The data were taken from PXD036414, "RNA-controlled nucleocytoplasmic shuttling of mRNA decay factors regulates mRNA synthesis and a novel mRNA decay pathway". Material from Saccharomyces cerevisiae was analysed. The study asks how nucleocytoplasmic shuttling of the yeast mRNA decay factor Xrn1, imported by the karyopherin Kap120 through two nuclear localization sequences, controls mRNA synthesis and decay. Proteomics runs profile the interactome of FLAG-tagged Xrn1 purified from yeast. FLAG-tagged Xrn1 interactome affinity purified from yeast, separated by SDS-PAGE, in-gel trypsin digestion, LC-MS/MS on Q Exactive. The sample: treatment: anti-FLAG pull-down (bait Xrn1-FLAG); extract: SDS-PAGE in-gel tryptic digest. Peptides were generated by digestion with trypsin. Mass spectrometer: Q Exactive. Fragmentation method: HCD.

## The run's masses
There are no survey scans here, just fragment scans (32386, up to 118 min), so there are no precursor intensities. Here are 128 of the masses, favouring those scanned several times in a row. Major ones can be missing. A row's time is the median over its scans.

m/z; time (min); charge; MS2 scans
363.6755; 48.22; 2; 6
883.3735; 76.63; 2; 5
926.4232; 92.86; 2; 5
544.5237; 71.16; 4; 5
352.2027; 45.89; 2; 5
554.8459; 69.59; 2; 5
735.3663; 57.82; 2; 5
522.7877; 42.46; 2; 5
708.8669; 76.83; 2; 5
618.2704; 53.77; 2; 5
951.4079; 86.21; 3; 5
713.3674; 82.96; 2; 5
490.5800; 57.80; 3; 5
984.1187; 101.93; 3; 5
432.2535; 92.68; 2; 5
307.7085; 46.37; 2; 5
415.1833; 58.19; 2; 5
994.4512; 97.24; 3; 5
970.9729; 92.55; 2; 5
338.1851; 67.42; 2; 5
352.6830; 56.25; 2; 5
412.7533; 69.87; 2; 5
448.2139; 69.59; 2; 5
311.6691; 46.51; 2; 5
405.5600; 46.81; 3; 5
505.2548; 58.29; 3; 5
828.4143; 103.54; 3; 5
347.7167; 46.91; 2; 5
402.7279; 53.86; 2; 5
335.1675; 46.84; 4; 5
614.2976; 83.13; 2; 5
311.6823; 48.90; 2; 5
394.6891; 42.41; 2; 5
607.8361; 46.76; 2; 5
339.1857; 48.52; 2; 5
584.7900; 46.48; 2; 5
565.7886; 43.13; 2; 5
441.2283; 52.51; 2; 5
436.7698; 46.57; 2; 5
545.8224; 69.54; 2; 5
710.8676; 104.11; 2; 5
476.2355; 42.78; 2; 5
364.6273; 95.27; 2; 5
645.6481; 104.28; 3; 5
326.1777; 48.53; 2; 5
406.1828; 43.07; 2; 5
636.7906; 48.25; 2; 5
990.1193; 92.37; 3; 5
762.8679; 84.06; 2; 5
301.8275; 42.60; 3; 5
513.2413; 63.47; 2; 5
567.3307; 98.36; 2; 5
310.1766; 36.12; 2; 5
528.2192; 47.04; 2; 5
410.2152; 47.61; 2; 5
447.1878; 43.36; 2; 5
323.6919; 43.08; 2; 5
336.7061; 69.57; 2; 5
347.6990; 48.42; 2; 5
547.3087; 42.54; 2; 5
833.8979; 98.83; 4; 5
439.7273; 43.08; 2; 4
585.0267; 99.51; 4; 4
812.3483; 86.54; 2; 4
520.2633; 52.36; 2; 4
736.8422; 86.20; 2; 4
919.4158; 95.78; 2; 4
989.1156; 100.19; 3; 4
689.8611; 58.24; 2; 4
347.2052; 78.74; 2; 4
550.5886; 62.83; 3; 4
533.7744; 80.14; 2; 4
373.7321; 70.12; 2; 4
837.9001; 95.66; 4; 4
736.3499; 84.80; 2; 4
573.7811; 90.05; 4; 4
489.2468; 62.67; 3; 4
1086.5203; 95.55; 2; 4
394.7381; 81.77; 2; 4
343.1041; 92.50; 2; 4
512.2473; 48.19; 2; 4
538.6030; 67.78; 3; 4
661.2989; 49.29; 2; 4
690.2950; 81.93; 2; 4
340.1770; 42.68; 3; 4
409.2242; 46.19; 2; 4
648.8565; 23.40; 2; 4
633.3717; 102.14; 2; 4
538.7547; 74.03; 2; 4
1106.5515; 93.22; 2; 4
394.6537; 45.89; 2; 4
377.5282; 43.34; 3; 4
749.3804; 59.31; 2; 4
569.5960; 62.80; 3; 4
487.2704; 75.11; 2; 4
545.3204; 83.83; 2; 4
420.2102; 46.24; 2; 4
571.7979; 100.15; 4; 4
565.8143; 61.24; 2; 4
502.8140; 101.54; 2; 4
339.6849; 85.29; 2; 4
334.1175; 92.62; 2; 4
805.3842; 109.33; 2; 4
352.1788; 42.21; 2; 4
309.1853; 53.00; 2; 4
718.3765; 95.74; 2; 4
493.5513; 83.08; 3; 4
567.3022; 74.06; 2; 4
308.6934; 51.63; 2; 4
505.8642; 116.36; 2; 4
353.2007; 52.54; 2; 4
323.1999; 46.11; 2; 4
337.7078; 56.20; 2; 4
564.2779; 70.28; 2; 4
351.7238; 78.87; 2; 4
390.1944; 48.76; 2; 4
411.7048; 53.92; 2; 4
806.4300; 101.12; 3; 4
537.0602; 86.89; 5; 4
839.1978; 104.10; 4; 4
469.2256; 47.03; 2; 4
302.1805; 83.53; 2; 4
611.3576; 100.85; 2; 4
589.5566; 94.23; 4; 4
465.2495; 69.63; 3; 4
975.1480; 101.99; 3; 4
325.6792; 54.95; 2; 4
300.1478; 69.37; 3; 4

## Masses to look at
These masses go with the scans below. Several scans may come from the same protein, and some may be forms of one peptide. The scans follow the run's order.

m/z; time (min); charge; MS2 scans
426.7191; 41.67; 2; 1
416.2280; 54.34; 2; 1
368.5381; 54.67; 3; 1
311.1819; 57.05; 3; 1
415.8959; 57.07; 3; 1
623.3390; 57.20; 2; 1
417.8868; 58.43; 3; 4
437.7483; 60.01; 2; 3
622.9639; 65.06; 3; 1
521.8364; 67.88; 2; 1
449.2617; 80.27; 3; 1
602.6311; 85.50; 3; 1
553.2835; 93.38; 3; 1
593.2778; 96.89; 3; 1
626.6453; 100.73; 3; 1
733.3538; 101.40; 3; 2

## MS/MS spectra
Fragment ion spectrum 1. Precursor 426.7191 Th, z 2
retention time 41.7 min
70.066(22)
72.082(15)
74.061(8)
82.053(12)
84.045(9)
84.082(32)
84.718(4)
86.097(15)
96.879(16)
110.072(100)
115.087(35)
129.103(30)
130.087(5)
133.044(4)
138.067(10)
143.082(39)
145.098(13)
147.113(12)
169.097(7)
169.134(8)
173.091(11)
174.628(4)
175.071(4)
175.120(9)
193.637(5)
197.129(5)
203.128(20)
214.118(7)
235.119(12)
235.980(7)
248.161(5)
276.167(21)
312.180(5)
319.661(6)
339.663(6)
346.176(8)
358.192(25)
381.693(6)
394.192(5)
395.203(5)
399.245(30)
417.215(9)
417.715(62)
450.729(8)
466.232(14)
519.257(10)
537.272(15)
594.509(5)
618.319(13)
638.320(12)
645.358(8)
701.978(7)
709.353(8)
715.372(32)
Candidates, best first:
  AAATAAM(+15.99)TK isolated at M+1: 0.85
  HPVNETR: 0.10
Source protein: Elongation factor 3A (YEF3, P16521)
Assigned peaks under the best match: 417.715 is p-18^2 iso1, 143.082 is b(2), 115.087 is a(2), 84.082 is immonium K-17, 129.103 is y(1)-18, 537.272 is y(5), 466.232 is y(4), 638.320 is y(6), 147.113 is y(1), 519.257 is y(5)-18, 417.215 is p-18^2, 346.176 is y(7)-18^2, 645.358 is y(7)-64, 709.353 is y(7), 74.061 is immonium T, 214.118 is b(3), 381.693 is y(8)-18^2, 319.661 is y(6)^2, 395.203 is y(3), 248.161 is y(2), 130.087 is y(1)-17

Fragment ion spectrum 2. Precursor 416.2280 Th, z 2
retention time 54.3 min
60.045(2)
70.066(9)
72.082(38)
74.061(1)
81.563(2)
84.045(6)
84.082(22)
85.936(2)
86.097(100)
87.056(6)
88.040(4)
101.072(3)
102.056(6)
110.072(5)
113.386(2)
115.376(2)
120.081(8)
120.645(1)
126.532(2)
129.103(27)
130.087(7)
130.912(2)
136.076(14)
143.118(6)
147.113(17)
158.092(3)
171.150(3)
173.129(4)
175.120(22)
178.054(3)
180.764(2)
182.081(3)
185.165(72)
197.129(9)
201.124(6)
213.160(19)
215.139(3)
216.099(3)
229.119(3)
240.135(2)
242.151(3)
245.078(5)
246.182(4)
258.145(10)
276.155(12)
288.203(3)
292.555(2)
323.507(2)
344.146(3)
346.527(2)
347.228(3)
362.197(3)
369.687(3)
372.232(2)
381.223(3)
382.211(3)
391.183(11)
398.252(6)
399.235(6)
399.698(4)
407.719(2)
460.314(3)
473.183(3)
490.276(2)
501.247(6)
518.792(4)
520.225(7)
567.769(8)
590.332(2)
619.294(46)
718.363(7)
Candidates, best first:
  LVVEDEK: 0.99
Source protein: Protein SCP160 (SCP160, P06105)
Assigned peaks: 86.097 is immonium L/I, 185.165 is a(2), 619.294 is y(5), 72.082 is immonium V, 129.103 is y(1)-18, 84.082 is immonium K-17, 213.160 is b(2), 147.113 is y(1), 276.155 is y(2), 391.183 is y(3), 258.145 is y(2)-18, 520.225 is y(4), 130.087 is y(1)-17, 718.363 is y(6), 84.045 is immonium E-18, 102.056 is immonium E, 201.124 is VE-28 internal, 245.078 is ED internal, 88.040 is immonium D, 229.119 is VE internal, 344.146 is VED internal

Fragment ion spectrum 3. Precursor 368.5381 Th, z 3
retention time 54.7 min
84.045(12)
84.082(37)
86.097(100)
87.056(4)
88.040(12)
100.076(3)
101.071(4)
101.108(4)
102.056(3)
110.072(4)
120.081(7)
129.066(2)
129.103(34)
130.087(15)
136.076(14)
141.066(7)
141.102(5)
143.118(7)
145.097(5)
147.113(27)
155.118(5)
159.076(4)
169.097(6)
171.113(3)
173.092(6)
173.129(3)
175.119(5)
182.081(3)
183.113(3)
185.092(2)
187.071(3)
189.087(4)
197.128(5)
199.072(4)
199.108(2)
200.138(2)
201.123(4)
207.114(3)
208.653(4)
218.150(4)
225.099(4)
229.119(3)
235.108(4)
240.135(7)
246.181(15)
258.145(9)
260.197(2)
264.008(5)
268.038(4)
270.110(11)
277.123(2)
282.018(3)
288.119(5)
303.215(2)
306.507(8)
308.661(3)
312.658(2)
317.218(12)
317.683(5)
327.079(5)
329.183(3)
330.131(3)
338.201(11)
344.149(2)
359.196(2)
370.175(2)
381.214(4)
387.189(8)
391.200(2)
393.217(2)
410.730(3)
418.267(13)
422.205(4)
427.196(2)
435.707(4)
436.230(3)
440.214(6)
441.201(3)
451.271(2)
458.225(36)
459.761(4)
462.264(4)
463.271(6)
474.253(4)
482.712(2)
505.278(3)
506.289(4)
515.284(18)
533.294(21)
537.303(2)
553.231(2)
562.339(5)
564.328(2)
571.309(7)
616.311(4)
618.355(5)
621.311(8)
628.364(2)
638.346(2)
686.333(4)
Candidates, best first:
  KEEALDTAVK: 0.99
Source protein: Protein SCP160 (SCP160, P06105)
Assigned peaks: 86.097 is immonium L/I, 84.082 is immonium K-17, 458.225 is b(4), 129.103 is y(1)-18, 147.113 is y(1), 533.294 is y(5), 515.284 is y(5)-18, 246.181 is y(2), 130.087 is y(1)-17, 418.267 is y(4), 88.040 is immonium D, 84.045 is immonium E-18, 317.218 is y(3), 270.110 is DTA-18 internal, 258.145 is b(2), 387.189 is b(3), 240.135 is b(2)-18, 143.118 is AV-28 internal, 571.309 is b(5), 173.092 is TA internal, 440.214 is b(4)-18, 145.097 is TA-28 internal, 288.119 is DTA internal, 101.108 is a(1), 201.123 is y(4)-17^2, 686.333 is b(6), 441.201 is b(4)-17, 330.131 is EEA internal, 171.113 is AV internal, 229.119 is LD internal, 102.056 is immonium E, 628.364 is y(6)-18, 359.196 is a(3), 185.092 is b(3)-18^2

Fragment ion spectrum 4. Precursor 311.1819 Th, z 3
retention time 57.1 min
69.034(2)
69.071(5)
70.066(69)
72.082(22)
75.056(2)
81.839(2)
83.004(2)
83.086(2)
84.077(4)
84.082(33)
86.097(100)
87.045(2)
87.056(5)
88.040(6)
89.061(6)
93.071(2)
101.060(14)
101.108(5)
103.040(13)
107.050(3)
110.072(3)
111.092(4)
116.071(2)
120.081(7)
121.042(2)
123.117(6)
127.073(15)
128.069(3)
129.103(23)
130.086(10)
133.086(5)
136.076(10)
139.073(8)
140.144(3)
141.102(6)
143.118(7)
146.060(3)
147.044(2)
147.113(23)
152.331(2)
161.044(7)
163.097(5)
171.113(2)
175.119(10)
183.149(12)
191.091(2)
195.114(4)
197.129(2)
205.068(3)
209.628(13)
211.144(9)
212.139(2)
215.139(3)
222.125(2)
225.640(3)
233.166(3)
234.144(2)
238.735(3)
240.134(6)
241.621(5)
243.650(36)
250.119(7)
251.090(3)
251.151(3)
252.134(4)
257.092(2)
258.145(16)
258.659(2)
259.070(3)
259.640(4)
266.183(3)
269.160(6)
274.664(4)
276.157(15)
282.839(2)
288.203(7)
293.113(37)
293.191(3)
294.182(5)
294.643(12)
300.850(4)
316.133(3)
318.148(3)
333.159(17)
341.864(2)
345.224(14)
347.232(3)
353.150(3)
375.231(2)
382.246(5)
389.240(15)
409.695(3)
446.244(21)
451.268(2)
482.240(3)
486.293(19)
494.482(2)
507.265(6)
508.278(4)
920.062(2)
Candidates, best first:
  KM(+15.99)GLPIEK: 0.99
Source protein: Threonine synthase (THR4, P16120)
Assigned peaks: 86.097 is immonium L/I, 70.066 is immonium P, 243.650 is y(4)^2, 84.082 is immonium K-17, 147.113 is y(1), 129.103 is y(1)-18, 446.244 is b(4), 486.293 is y(4), 333.159 is b(3), 258.145 is y(2)-18, 389.240 is y(3), 276.157 is y(2), 183.149 is LP-28 internal, 130.086 is y(1)-17, 211.144 is LP internal, 143.118 is GL-28 internal, 269.160 is b(3)-64, 382.246 is b(4)-64, 101.108 is a(1), 316.133 is b(3)-17, 318.148 is M(+15.99)GL internal, 171.113 is GL internal, 212.139 is b(2)-64

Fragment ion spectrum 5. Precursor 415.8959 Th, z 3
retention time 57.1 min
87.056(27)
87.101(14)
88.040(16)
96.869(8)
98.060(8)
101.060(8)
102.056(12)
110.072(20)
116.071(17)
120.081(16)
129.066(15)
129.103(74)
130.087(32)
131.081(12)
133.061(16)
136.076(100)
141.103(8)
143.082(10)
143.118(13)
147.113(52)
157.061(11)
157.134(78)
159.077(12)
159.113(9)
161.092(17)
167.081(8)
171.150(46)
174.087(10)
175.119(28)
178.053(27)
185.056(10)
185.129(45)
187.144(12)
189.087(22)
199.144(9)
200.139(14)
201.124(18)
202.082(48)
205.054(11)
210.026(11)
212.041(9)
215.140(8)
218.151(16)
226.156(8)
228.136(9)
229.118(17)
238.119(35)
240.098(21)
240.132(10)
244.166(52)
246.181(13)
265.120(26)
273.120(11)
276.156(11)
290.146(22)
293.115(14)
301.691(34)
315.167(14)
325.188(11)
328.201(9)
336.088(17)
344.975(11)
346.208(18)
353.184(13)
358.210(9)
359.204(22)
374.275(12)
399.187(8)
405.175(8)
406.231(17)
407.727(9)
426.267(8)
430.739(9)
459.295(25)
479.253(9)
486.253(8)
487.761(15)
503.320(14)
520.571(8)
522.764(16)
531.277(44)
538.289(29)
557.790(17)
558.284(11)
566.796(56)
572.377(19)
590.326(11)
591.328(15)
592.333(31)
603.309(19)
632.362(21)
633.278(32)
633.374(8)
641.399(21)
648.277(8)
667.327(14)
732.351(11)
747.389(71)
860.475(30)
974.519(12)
Candidates, best first:
  LASNLDEEKVK: 0.99
Source protein: Protein SCP160 (SCP160, P06105)
Assigned peaks: 157.134 is a(2), 129.103 is y(1)-18, 747.389 is y(6), 566.796 is y(10)^2, 244.166 is a(3), 147.113 is y(1), 185.129 is b(2), 531.277 is y(9)^2, 130.087 is y(1)-17, 860.475 is y(7), 87.056 is immonium N, 632.362 is y(5), 557.790 is y(10)-18^2, 522.764 is y(9)-17^2, 88.040 is immonium D, 487.761 is y(8)^2, 503.320 is y(4), 315.167 is SNL internal, 246.181 is y(2), 102.056 is immonium E, 974.519 is y(8), 374.275 is y(3), 558.284 is y(10)-17^2, 273.120 is ASN internal, 479.253 is y(8)-17^2, 430.739 is y(7)^2, 486.253 is EEKV internal

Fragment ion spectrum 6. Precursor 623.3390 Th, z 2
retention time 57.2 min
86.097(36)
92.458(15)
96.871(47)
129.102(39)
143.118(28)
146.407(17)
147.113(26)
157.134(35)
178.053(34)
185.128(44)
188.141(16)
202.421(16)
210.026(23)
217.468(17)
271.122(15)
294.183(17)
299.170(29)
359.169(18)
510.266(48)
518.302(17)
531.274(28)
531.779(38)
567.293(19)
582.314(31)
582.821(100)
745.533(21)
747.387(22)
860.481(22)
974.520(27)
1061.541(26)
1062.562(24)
Same neutral mass as scan 5, at another charge and at about the same time. The peaks in common include that scan's b(2), y(1), y(6), y(7), y(8) and y(9)^2.
Candidates, best first:
  LASNLDEEKVK: 0.99
Source protein: Protein SCP160 (SCP160, P06105)
Assigned peaks: 185.128 is b(2), 129.102 is y(1)-18, 86.097 is immonium L/I, 157.134 is a(2), 531.274 is y(9)^2, 974.520 is y(8), 1061.541 is y(9), 147.113 is y(1), 747.387 is y(6), 860.481 is y(7)

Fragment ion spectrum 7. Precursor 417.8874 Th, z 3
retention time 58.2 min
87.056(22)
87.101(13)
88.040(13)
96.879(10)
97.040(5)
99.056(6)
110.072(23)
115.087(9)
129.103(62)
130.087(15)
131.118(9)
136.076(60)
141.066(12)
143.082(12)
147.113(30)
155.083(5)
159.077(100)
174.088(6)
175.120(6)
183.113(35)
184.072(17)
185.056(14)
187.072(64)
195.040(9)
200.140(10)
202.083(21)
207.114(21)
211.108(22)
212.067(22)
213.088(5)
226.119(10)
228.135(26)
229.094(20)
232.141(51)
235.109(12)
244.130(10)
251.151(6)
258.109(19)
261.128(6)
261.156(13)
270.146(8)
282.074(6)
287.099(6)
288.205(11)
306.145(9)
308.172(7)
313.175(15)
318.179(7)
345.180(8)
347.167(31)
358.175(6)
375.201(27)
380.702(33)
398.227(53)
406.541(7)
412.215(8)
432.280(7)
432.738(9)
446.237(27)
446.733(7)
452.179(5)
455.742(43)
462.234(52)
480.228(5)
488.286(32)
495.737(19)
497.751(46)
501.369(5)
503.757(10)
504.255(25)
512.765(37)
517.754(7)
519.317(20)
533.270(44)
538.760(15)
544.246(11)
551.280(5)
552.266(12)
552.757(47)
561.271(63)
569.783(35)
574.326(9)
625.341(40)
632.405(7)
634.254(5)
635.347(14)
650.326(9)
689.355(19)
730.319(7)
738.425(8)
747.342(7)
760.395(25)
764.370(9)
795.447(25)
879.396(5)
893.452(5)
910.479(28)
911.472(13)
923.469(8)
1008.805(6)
Candidates, best first:
  LMEKDFQVNK: 0.85
Source protein: Regulatory protein SIR4 (SIR4, P11978)
Assigned peaks: 561.271 is y(9)-17^2, 129.103 is y(1)-18, 569.783 is y(9)^2, 488.286 is y(4), 147.113 is y(1), 504.255 is y(8)^2, 87.056 is immonium N, 130.087 is y(1)-17, 635.347 is y(5), 261.156 is y(2), 88.040 is immonium D, 244.130 is y(2)-17, 764.370 is b(6), 412.215 is p-17^3, 318.179 is y(5)^2, 747.342 is b(6)-17

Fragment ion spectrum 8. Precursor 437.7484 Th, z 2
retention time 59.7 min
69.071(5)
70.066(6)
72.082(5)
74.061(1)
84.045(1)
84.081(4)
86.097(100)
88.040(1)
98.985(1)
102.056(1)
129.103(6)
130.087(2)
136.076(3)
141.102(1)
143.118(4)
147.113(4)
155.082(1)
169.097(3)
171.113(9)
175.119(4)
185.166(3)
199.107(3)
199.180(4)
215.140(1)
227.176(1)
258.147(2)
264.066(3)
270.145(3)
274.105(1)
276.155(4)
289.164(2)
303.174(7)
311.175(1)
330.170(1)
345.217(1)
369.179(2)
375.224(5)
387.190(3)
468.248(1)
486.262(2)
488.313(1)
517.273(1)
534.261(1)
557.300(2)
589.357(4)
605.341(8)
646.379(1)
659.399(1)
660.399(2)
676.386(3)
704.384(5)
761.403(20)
Candidates, best first:
  IGDTIVEK: 0.99
Source protein: Transcription elongation factor SPT5 (SPT5, P27692)
Assigned peaks: 86.097 is immonium L/I, 761.403 is y(7), 171.113 is b(2), 129.103 is y(1)-18, 72.082 is immonium V, 375.224 is y(3), 704.384 is y(6), 589.357 is y(5), 84.081 is immonium K-17, 143.118 is a(2), 276.155 is y(2), 147.113 is y(1), 387.190 is b(4), 130.087 is y(1)-17, 258.147 is a(3), 369.179 is b(4)-18, 488.313 is y(4), 74.061 is immonium T, 84.045 is immonium E-18, 274.105 is GDT internal, 215.140 is TI internal, 102.056 is immonium E, 88.040 is immonium D

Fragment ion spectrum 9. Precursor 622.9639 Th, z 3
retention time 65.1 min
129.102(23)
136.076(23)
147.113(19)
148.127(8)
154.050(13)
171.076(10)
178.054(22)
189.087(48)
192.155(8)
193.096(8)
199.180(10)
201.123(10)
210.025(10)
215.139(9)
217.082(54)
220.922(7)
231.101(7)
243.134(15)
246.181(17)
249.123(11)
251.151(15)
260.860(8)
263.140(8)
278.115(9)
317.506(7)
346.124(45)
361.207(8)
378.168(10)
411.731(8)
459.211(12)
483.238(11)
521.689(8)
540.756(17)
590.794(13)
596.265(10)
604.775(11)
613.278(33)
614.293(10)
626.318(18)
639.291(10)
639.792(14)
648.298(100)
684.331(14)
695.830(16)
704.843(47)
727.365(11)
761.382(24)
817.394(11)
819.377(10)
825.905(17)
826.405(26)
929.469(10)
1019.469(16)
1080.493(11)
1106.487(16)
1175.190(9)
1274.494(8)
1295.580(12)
Candidates, best first:
  SEELISQDTHTGASTYK: 0.99
Source protein: 60S ribosomal export protein NMD3 (NMD3, P38861)
Assigned peaks: 648.298 is y(12)^2, 217.082 is b(2), 189.087 is a(2), 704.843 is y(13)^2, 346.124 is b(3), 826.405 is y(15)^2 iso1, 761.382 is y(14)^2, 129.102 is y(1)-18, 136.076 is immonium Y, 147.113 is y(1), 626.318 is y(6), 825.905 is y(15)^2, 540.756 is y(10)^2, 695.830 is y(13)-18^2, 243.134 is EL internal, 639.792 is y(12)-17^2, 1295.580 is y(12), 459.211 is b(4), 817.394 is y(15)-17^2, 1080.493 is y(10), 727.365 is y(7), 483.238 is y(9)^2, 604.775 is y(11)^2, 639.291 is y(12)-18^2, 201.123 is IS internal, 596.265 is y(11)-17^2, 215.139 is EL-28 internal

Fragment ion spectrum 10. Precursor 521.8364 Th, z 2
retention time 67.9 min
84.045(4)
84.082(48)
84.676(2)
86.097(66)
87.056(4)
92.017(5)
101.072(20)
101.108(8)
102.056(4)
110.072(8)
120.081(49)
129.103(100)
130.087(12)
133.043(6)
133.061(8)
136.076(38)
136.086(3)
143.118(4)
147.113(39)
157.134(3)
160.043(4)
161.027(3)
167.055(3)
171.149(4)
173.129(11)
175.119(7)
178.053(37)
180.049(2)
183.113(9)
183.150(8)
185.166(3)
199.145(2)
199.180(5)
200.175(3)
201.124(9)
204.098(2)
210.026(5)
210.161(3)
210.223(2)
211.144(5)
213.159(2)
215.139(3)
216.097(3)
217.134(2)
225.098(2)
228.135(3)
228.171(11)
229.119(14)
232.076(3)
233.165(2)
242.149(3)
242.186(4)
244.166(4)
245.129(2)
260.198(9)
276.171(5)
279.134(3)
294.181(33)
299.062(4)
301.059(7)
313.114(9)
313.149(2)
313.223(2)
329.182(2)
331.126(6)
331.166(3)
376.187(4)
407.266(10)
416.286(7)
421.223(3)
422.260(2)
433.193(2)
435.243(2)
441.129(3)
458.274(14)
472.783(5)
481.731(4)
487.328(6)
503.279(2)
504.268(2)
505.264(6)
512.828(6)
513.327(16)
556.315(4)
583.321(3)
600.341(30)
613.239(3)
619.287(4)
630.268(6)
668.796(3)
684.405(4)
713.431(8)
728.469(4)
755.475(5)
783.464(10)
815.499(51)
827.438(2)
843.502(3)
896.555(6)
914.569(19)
Candidates, best first:
  KVSQIAGVLK: 0.99
Source protein: Acetyl-coenzyme A synthetase 2 (ACS2, P52910)
Assigned peaks: 129.103 is y(1)-18, 86.097 is immonium L/I, 815.499 is y(8), 84.082 is immonium K-17, 147.113 is y(1), 101.072 is immonium Q, 914.569 is y(9), 513.327 is p-17^2, 130.087 is y(1)-17, 228.171 is b(2), 260.198 is y(2), 101.108 is a(1), 416.286 is y(4), 896.555 is b(9), 487.328 is y(5), 512.828 is p-18^2, 211.144 is b(2)-17, 84.045 is immonium Q-17, 728.469 is y(7), 244.166 is y(5)^2, 684.405 is b(7), 242.186 is y(2)-18, 210.161 is b(2)-18, 242.149 is IAG internal, 200.175 is a(2), 228.135 is AGV internal, 329.182 is SQI internal

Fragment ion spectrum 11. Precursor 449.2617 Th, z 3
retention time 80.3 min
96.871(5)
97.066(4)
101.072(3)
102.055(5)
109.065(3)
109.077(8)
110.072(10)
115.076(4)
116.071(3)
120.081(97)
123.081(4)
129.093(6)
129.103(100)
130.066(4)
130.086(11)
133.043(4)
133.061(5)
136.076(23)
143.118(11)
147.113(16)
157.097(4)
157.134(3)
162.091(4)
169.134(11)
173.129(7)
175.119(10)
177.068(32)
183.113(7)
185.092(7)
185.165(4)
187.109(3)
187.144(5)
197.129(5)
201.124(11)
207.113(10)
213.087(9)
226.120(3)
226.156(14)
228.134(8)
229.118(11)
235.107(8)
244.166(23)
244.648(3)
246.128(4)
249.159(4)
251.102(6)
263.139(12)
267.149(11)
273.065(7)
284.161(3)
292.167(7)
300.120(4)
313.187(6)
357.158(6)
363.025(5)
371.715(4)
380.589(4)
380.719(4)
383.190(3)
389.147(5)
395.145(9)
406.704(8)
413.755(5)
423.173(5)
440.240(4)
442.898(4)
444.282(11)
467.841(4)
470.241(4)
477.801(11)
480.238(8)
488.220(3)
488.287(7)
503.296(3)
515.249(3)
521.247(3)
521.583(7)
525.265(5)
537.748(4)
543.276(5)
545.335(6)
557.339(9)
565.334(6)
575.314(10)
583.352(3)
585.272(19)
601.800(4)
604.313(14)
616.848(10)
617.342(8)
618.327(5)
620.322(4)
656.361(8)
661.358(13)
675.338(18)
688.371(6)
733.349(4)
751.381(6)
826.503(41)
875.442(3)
Candidates, best first:
  IDYKPALTSLPK: 0.99
Source protein: Alcohol O-acetyltransferase 2 (ATF2, P53296)
Assigned peaks: 129.103 is y(1)-18, 826.503 is y(8), 244.166 is y(2), 136.076 is immonium Y, 147.113 is y(1), 226.156 is y(2)-18, 201.124 is a(2), 229.118 is b(2), 444.282 is y(4), 130.086 is y(1)-17, 477.801 is y(9)^2, 616.848 is y(11)^2, 545.335 is y(5), 688.371 is b(6), 413.755 is y(8)^2

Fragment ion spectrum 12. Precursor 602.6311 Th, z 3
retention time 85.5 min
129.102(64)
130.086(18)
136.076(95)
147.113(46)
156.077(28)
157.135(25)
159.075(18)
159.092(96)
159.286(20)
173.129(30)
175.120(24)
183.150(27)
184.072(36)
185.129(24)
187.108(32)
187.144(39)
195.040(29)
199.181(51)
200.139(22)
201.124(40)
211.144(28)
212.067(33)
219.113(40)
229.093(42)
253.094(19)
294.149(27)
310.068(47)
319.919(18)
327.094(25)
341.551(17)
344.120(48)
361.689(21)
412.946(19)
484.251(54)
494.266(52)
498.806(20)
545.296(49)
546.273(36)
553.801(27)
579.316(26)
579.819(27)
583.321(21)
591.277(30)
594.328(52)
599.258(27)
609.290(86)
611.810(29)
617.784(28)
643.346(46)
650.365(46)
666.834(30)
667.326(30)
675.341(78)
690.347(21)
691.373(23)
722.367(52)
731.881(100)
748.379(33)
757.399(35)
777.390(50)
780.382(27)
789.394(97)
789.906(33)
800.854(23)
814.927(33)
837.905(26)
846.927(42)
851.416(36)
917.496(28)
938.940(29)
Candidates, best first:
  NNDIQDRDLIDSLM(+15.99)K: 0.99
Source protein: Lanosterol 14-alpha demethylase CYP51 (ERG11, P10614)
Assigned peaks: 731.881 is y(12)^2, 789.394 is y(13)^2, 609.290 is y(5), 675.341 is y(11)^2, 129.102 is y(1)-18, 494.266 is y(4), 722.367 is y(6), 545.296 is y(5)-64, 344.120 is b(3), 147.113 is y(1), 229.093 is b(2), 757.399 is y(13)-64^2, 212.067 is b(2)-17, 591.277 is y(5)-18, 666.834 is y(11)-17^2, 553.801 is y(9)^2, 780.382 is y(13)-18^2, 294.149 is y(2), 837.905 is y(14)-17^2, 327.094 is b(3)-17, 361.689 is y(6)^2, 130.086 is y(1)-17

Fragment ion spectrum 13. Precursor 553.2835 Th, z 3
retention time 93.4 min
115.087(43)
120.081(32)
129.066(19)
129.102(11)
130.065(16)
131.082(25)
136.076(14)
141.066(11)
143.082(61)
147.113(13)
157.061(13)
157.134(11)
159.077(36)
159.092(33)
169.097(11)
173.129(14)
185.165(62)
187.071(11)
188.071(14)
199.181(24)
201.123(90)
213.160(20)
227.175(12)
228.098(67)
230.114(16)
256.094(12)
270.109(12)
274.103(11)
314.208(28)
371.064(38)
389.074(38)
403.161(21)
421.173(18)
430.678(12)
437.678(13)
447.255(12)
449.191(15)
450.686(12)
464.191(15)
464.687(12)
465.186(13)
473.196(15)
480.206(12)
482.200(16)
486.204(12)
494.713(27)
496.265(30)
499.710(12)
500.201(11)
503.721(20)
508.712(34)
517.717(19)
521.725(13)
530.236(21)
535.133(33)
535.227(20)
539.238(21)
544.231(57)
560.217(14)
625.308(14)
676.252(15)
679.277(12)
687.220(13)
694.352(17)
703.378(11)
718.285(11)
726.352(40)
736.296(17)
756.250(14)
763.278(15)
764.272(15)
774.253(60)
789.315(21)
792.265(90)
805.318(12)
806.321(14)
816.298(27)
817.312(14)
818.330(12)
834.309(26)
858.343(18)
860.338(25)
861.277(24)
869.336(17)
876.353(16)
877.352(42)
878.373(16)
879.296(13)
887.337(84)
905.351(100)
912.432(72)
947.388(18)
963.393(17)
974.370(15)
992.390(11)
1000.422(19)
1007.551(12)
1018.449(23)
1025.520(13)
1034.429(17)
Candidates, best first:
  LVDASFIWTEPHSR: 0.90
Source protein: 60S ribosomal export protein NMD3 (NMD3, P38861)
Assigned peaks: 912.432 is y(7), 185.165 is a(2), 726.352 is y(6), 159.092 is immonium W, 120.081 is immonium F, 496.265 is y(4), 213.160 is b(2), 625.308 is y(5), 1025.520 is y(8)

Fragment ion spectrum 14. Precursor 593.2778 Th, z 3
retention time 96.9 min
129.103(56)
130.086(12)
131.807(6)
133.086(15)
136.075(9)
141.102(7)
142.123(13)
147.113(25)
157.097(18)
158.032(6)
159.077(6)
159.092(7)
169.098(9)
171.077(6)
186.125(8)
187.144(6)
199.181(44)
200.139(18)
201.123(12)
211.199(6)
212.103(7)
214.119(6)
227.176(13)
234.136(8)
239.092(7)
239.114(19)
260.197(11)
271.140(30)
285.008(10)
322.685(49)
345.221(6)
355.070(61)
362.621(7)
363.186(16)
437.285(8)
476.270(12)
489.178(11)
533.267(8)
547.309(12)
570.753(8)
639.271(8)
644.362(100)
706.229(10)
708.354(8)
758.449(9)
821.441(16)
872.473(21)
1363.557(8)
Candidates, best first: no confident match

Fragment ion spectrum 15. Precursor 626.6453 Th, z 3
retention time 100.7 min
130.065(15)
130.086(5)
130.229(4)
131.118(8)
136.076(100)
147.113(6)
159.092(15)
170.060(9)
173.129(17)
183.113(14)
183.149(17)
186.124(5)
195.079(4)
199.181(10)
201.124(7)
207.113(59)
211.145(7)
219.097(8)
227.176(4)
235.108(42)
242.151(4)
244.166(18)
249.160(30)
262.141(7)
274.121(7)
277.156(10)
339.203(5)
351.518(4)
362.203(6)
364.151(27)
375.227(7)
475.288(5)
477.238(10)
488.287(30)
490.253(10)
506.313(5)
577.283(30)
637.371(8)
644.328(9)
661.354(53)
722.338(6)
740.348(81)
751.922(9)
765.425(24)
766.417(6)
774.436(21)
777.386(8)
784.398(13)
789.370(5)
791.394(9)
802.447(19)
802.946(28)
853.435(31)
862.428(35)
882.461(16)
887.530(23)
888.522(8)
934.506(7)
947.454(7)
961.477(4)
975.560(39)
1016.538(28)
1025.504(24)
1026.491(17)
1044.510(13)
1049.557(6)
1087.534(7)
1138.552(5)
Candidates, best first:
  AKLDTDFAYLYSDLDK: 0.99
Source protein: Lanosterol 14-alpha demethylase CYP51 (ERG11, P10614)
Assigned peaks: 136.076 is immonium Y, 740.348 is y(6), 862.428 is b(8), 853.435 is y(7), 577.283 is y(5), 364.151 is TDF internal, 1025.504 is b(9), 183.113 is b(2)-17, 490.253 is y(4), 644.328 is b(6), 791.394 is b(7), 262.141 is y(2), 1087.534 is y(9), 375.227 is y(3), 147.113 is y(1), 722.338 is y(6)-18, 130.086 is y(1)-17

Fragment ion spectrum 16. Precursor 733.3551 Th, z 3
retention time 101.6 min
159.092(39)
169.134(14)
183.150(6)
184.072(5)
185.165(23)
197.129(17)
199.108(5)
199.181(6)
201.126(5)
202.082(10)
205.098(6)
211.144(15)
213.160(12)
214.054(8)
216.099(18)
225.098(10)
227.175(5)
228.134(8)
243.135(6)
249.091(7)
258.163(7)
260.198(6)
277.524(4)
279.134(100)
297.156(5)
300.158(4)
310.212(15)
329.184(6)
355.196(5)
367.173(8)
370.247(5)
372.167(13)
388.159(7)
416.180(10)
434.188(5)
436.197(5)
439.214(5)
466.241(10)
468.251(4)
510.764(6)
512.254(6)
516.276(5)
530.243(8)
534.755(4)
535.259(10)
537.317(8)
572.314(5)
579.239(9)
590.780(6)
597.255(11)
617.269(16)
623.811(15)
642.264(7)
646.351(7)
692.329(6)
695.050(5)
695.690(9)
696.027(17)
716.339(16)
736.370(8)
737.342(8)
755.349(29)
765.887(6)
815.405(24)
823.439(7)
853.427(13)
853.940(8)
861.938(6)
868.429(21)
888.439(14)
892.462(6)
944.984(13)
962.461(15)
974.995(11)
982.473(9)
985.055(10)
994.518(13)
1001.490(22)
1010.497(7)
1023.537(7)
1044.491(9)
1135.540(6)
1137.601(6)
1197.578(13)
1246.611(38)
Candidates, best first: unassigned

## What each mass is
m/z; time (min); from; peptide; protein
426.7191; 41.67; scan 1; AAATAAM(+15.99)TK isolated at M+1; YEF3
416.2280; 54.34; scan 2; LVVEDEK; SCP160
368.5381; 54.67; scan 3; KEEALDTAVK; SCP160
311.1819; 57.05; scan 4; KM(+15.99)GLPIEK; THR4
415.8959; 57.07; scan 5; LASNLDEEKVK; SCP160
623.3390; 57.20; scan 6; LASNLDEEKVK; SCP160
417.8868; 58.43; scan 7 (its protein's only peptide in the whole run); LMEKDFQVNK; SIR4 (rests on one peptide)
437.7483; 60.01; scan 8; IGDTIVEK; SPT5
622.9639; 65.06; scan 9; SEELISQDTHTGASTYK; NMD3
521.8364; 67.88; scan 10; KVSQIAGVLK; ACS2
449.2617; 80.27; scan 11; IDYKPALTSLPK; ATF2
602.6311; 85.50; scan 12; NNDIQDRDLIDSLM(+15.99)K; ERG11
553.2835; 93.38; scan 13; LVDASFIWTEPHSR; NMD3
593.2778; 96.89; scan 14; unlabelled; -
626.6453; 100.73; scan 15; AKLDTDFAYLYSDLDK; ERG11
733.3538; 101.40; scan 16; unlabelled; -

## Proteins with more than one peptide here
- Scans 2, 3, 5 and 6: 3 peptides of Protein SCP160 (SCP160, P06105). These scans cover residues 264-270, 323-333 and 1130-1139 of its 1222 residues.
- Scans 9 and 13: 2 peptides of 60S ribosomal export protein NMD3 (NMD3, P38861). These scans cover residues 97-110 and 225-241 of its 518 residues.
- Scans 12 and 15: 2 peptides of Lanosterol 14-alpha demethylase CYP51 (ERG11, P10614). These scans cover residues 219-234 and 275-289 of its 530 residues.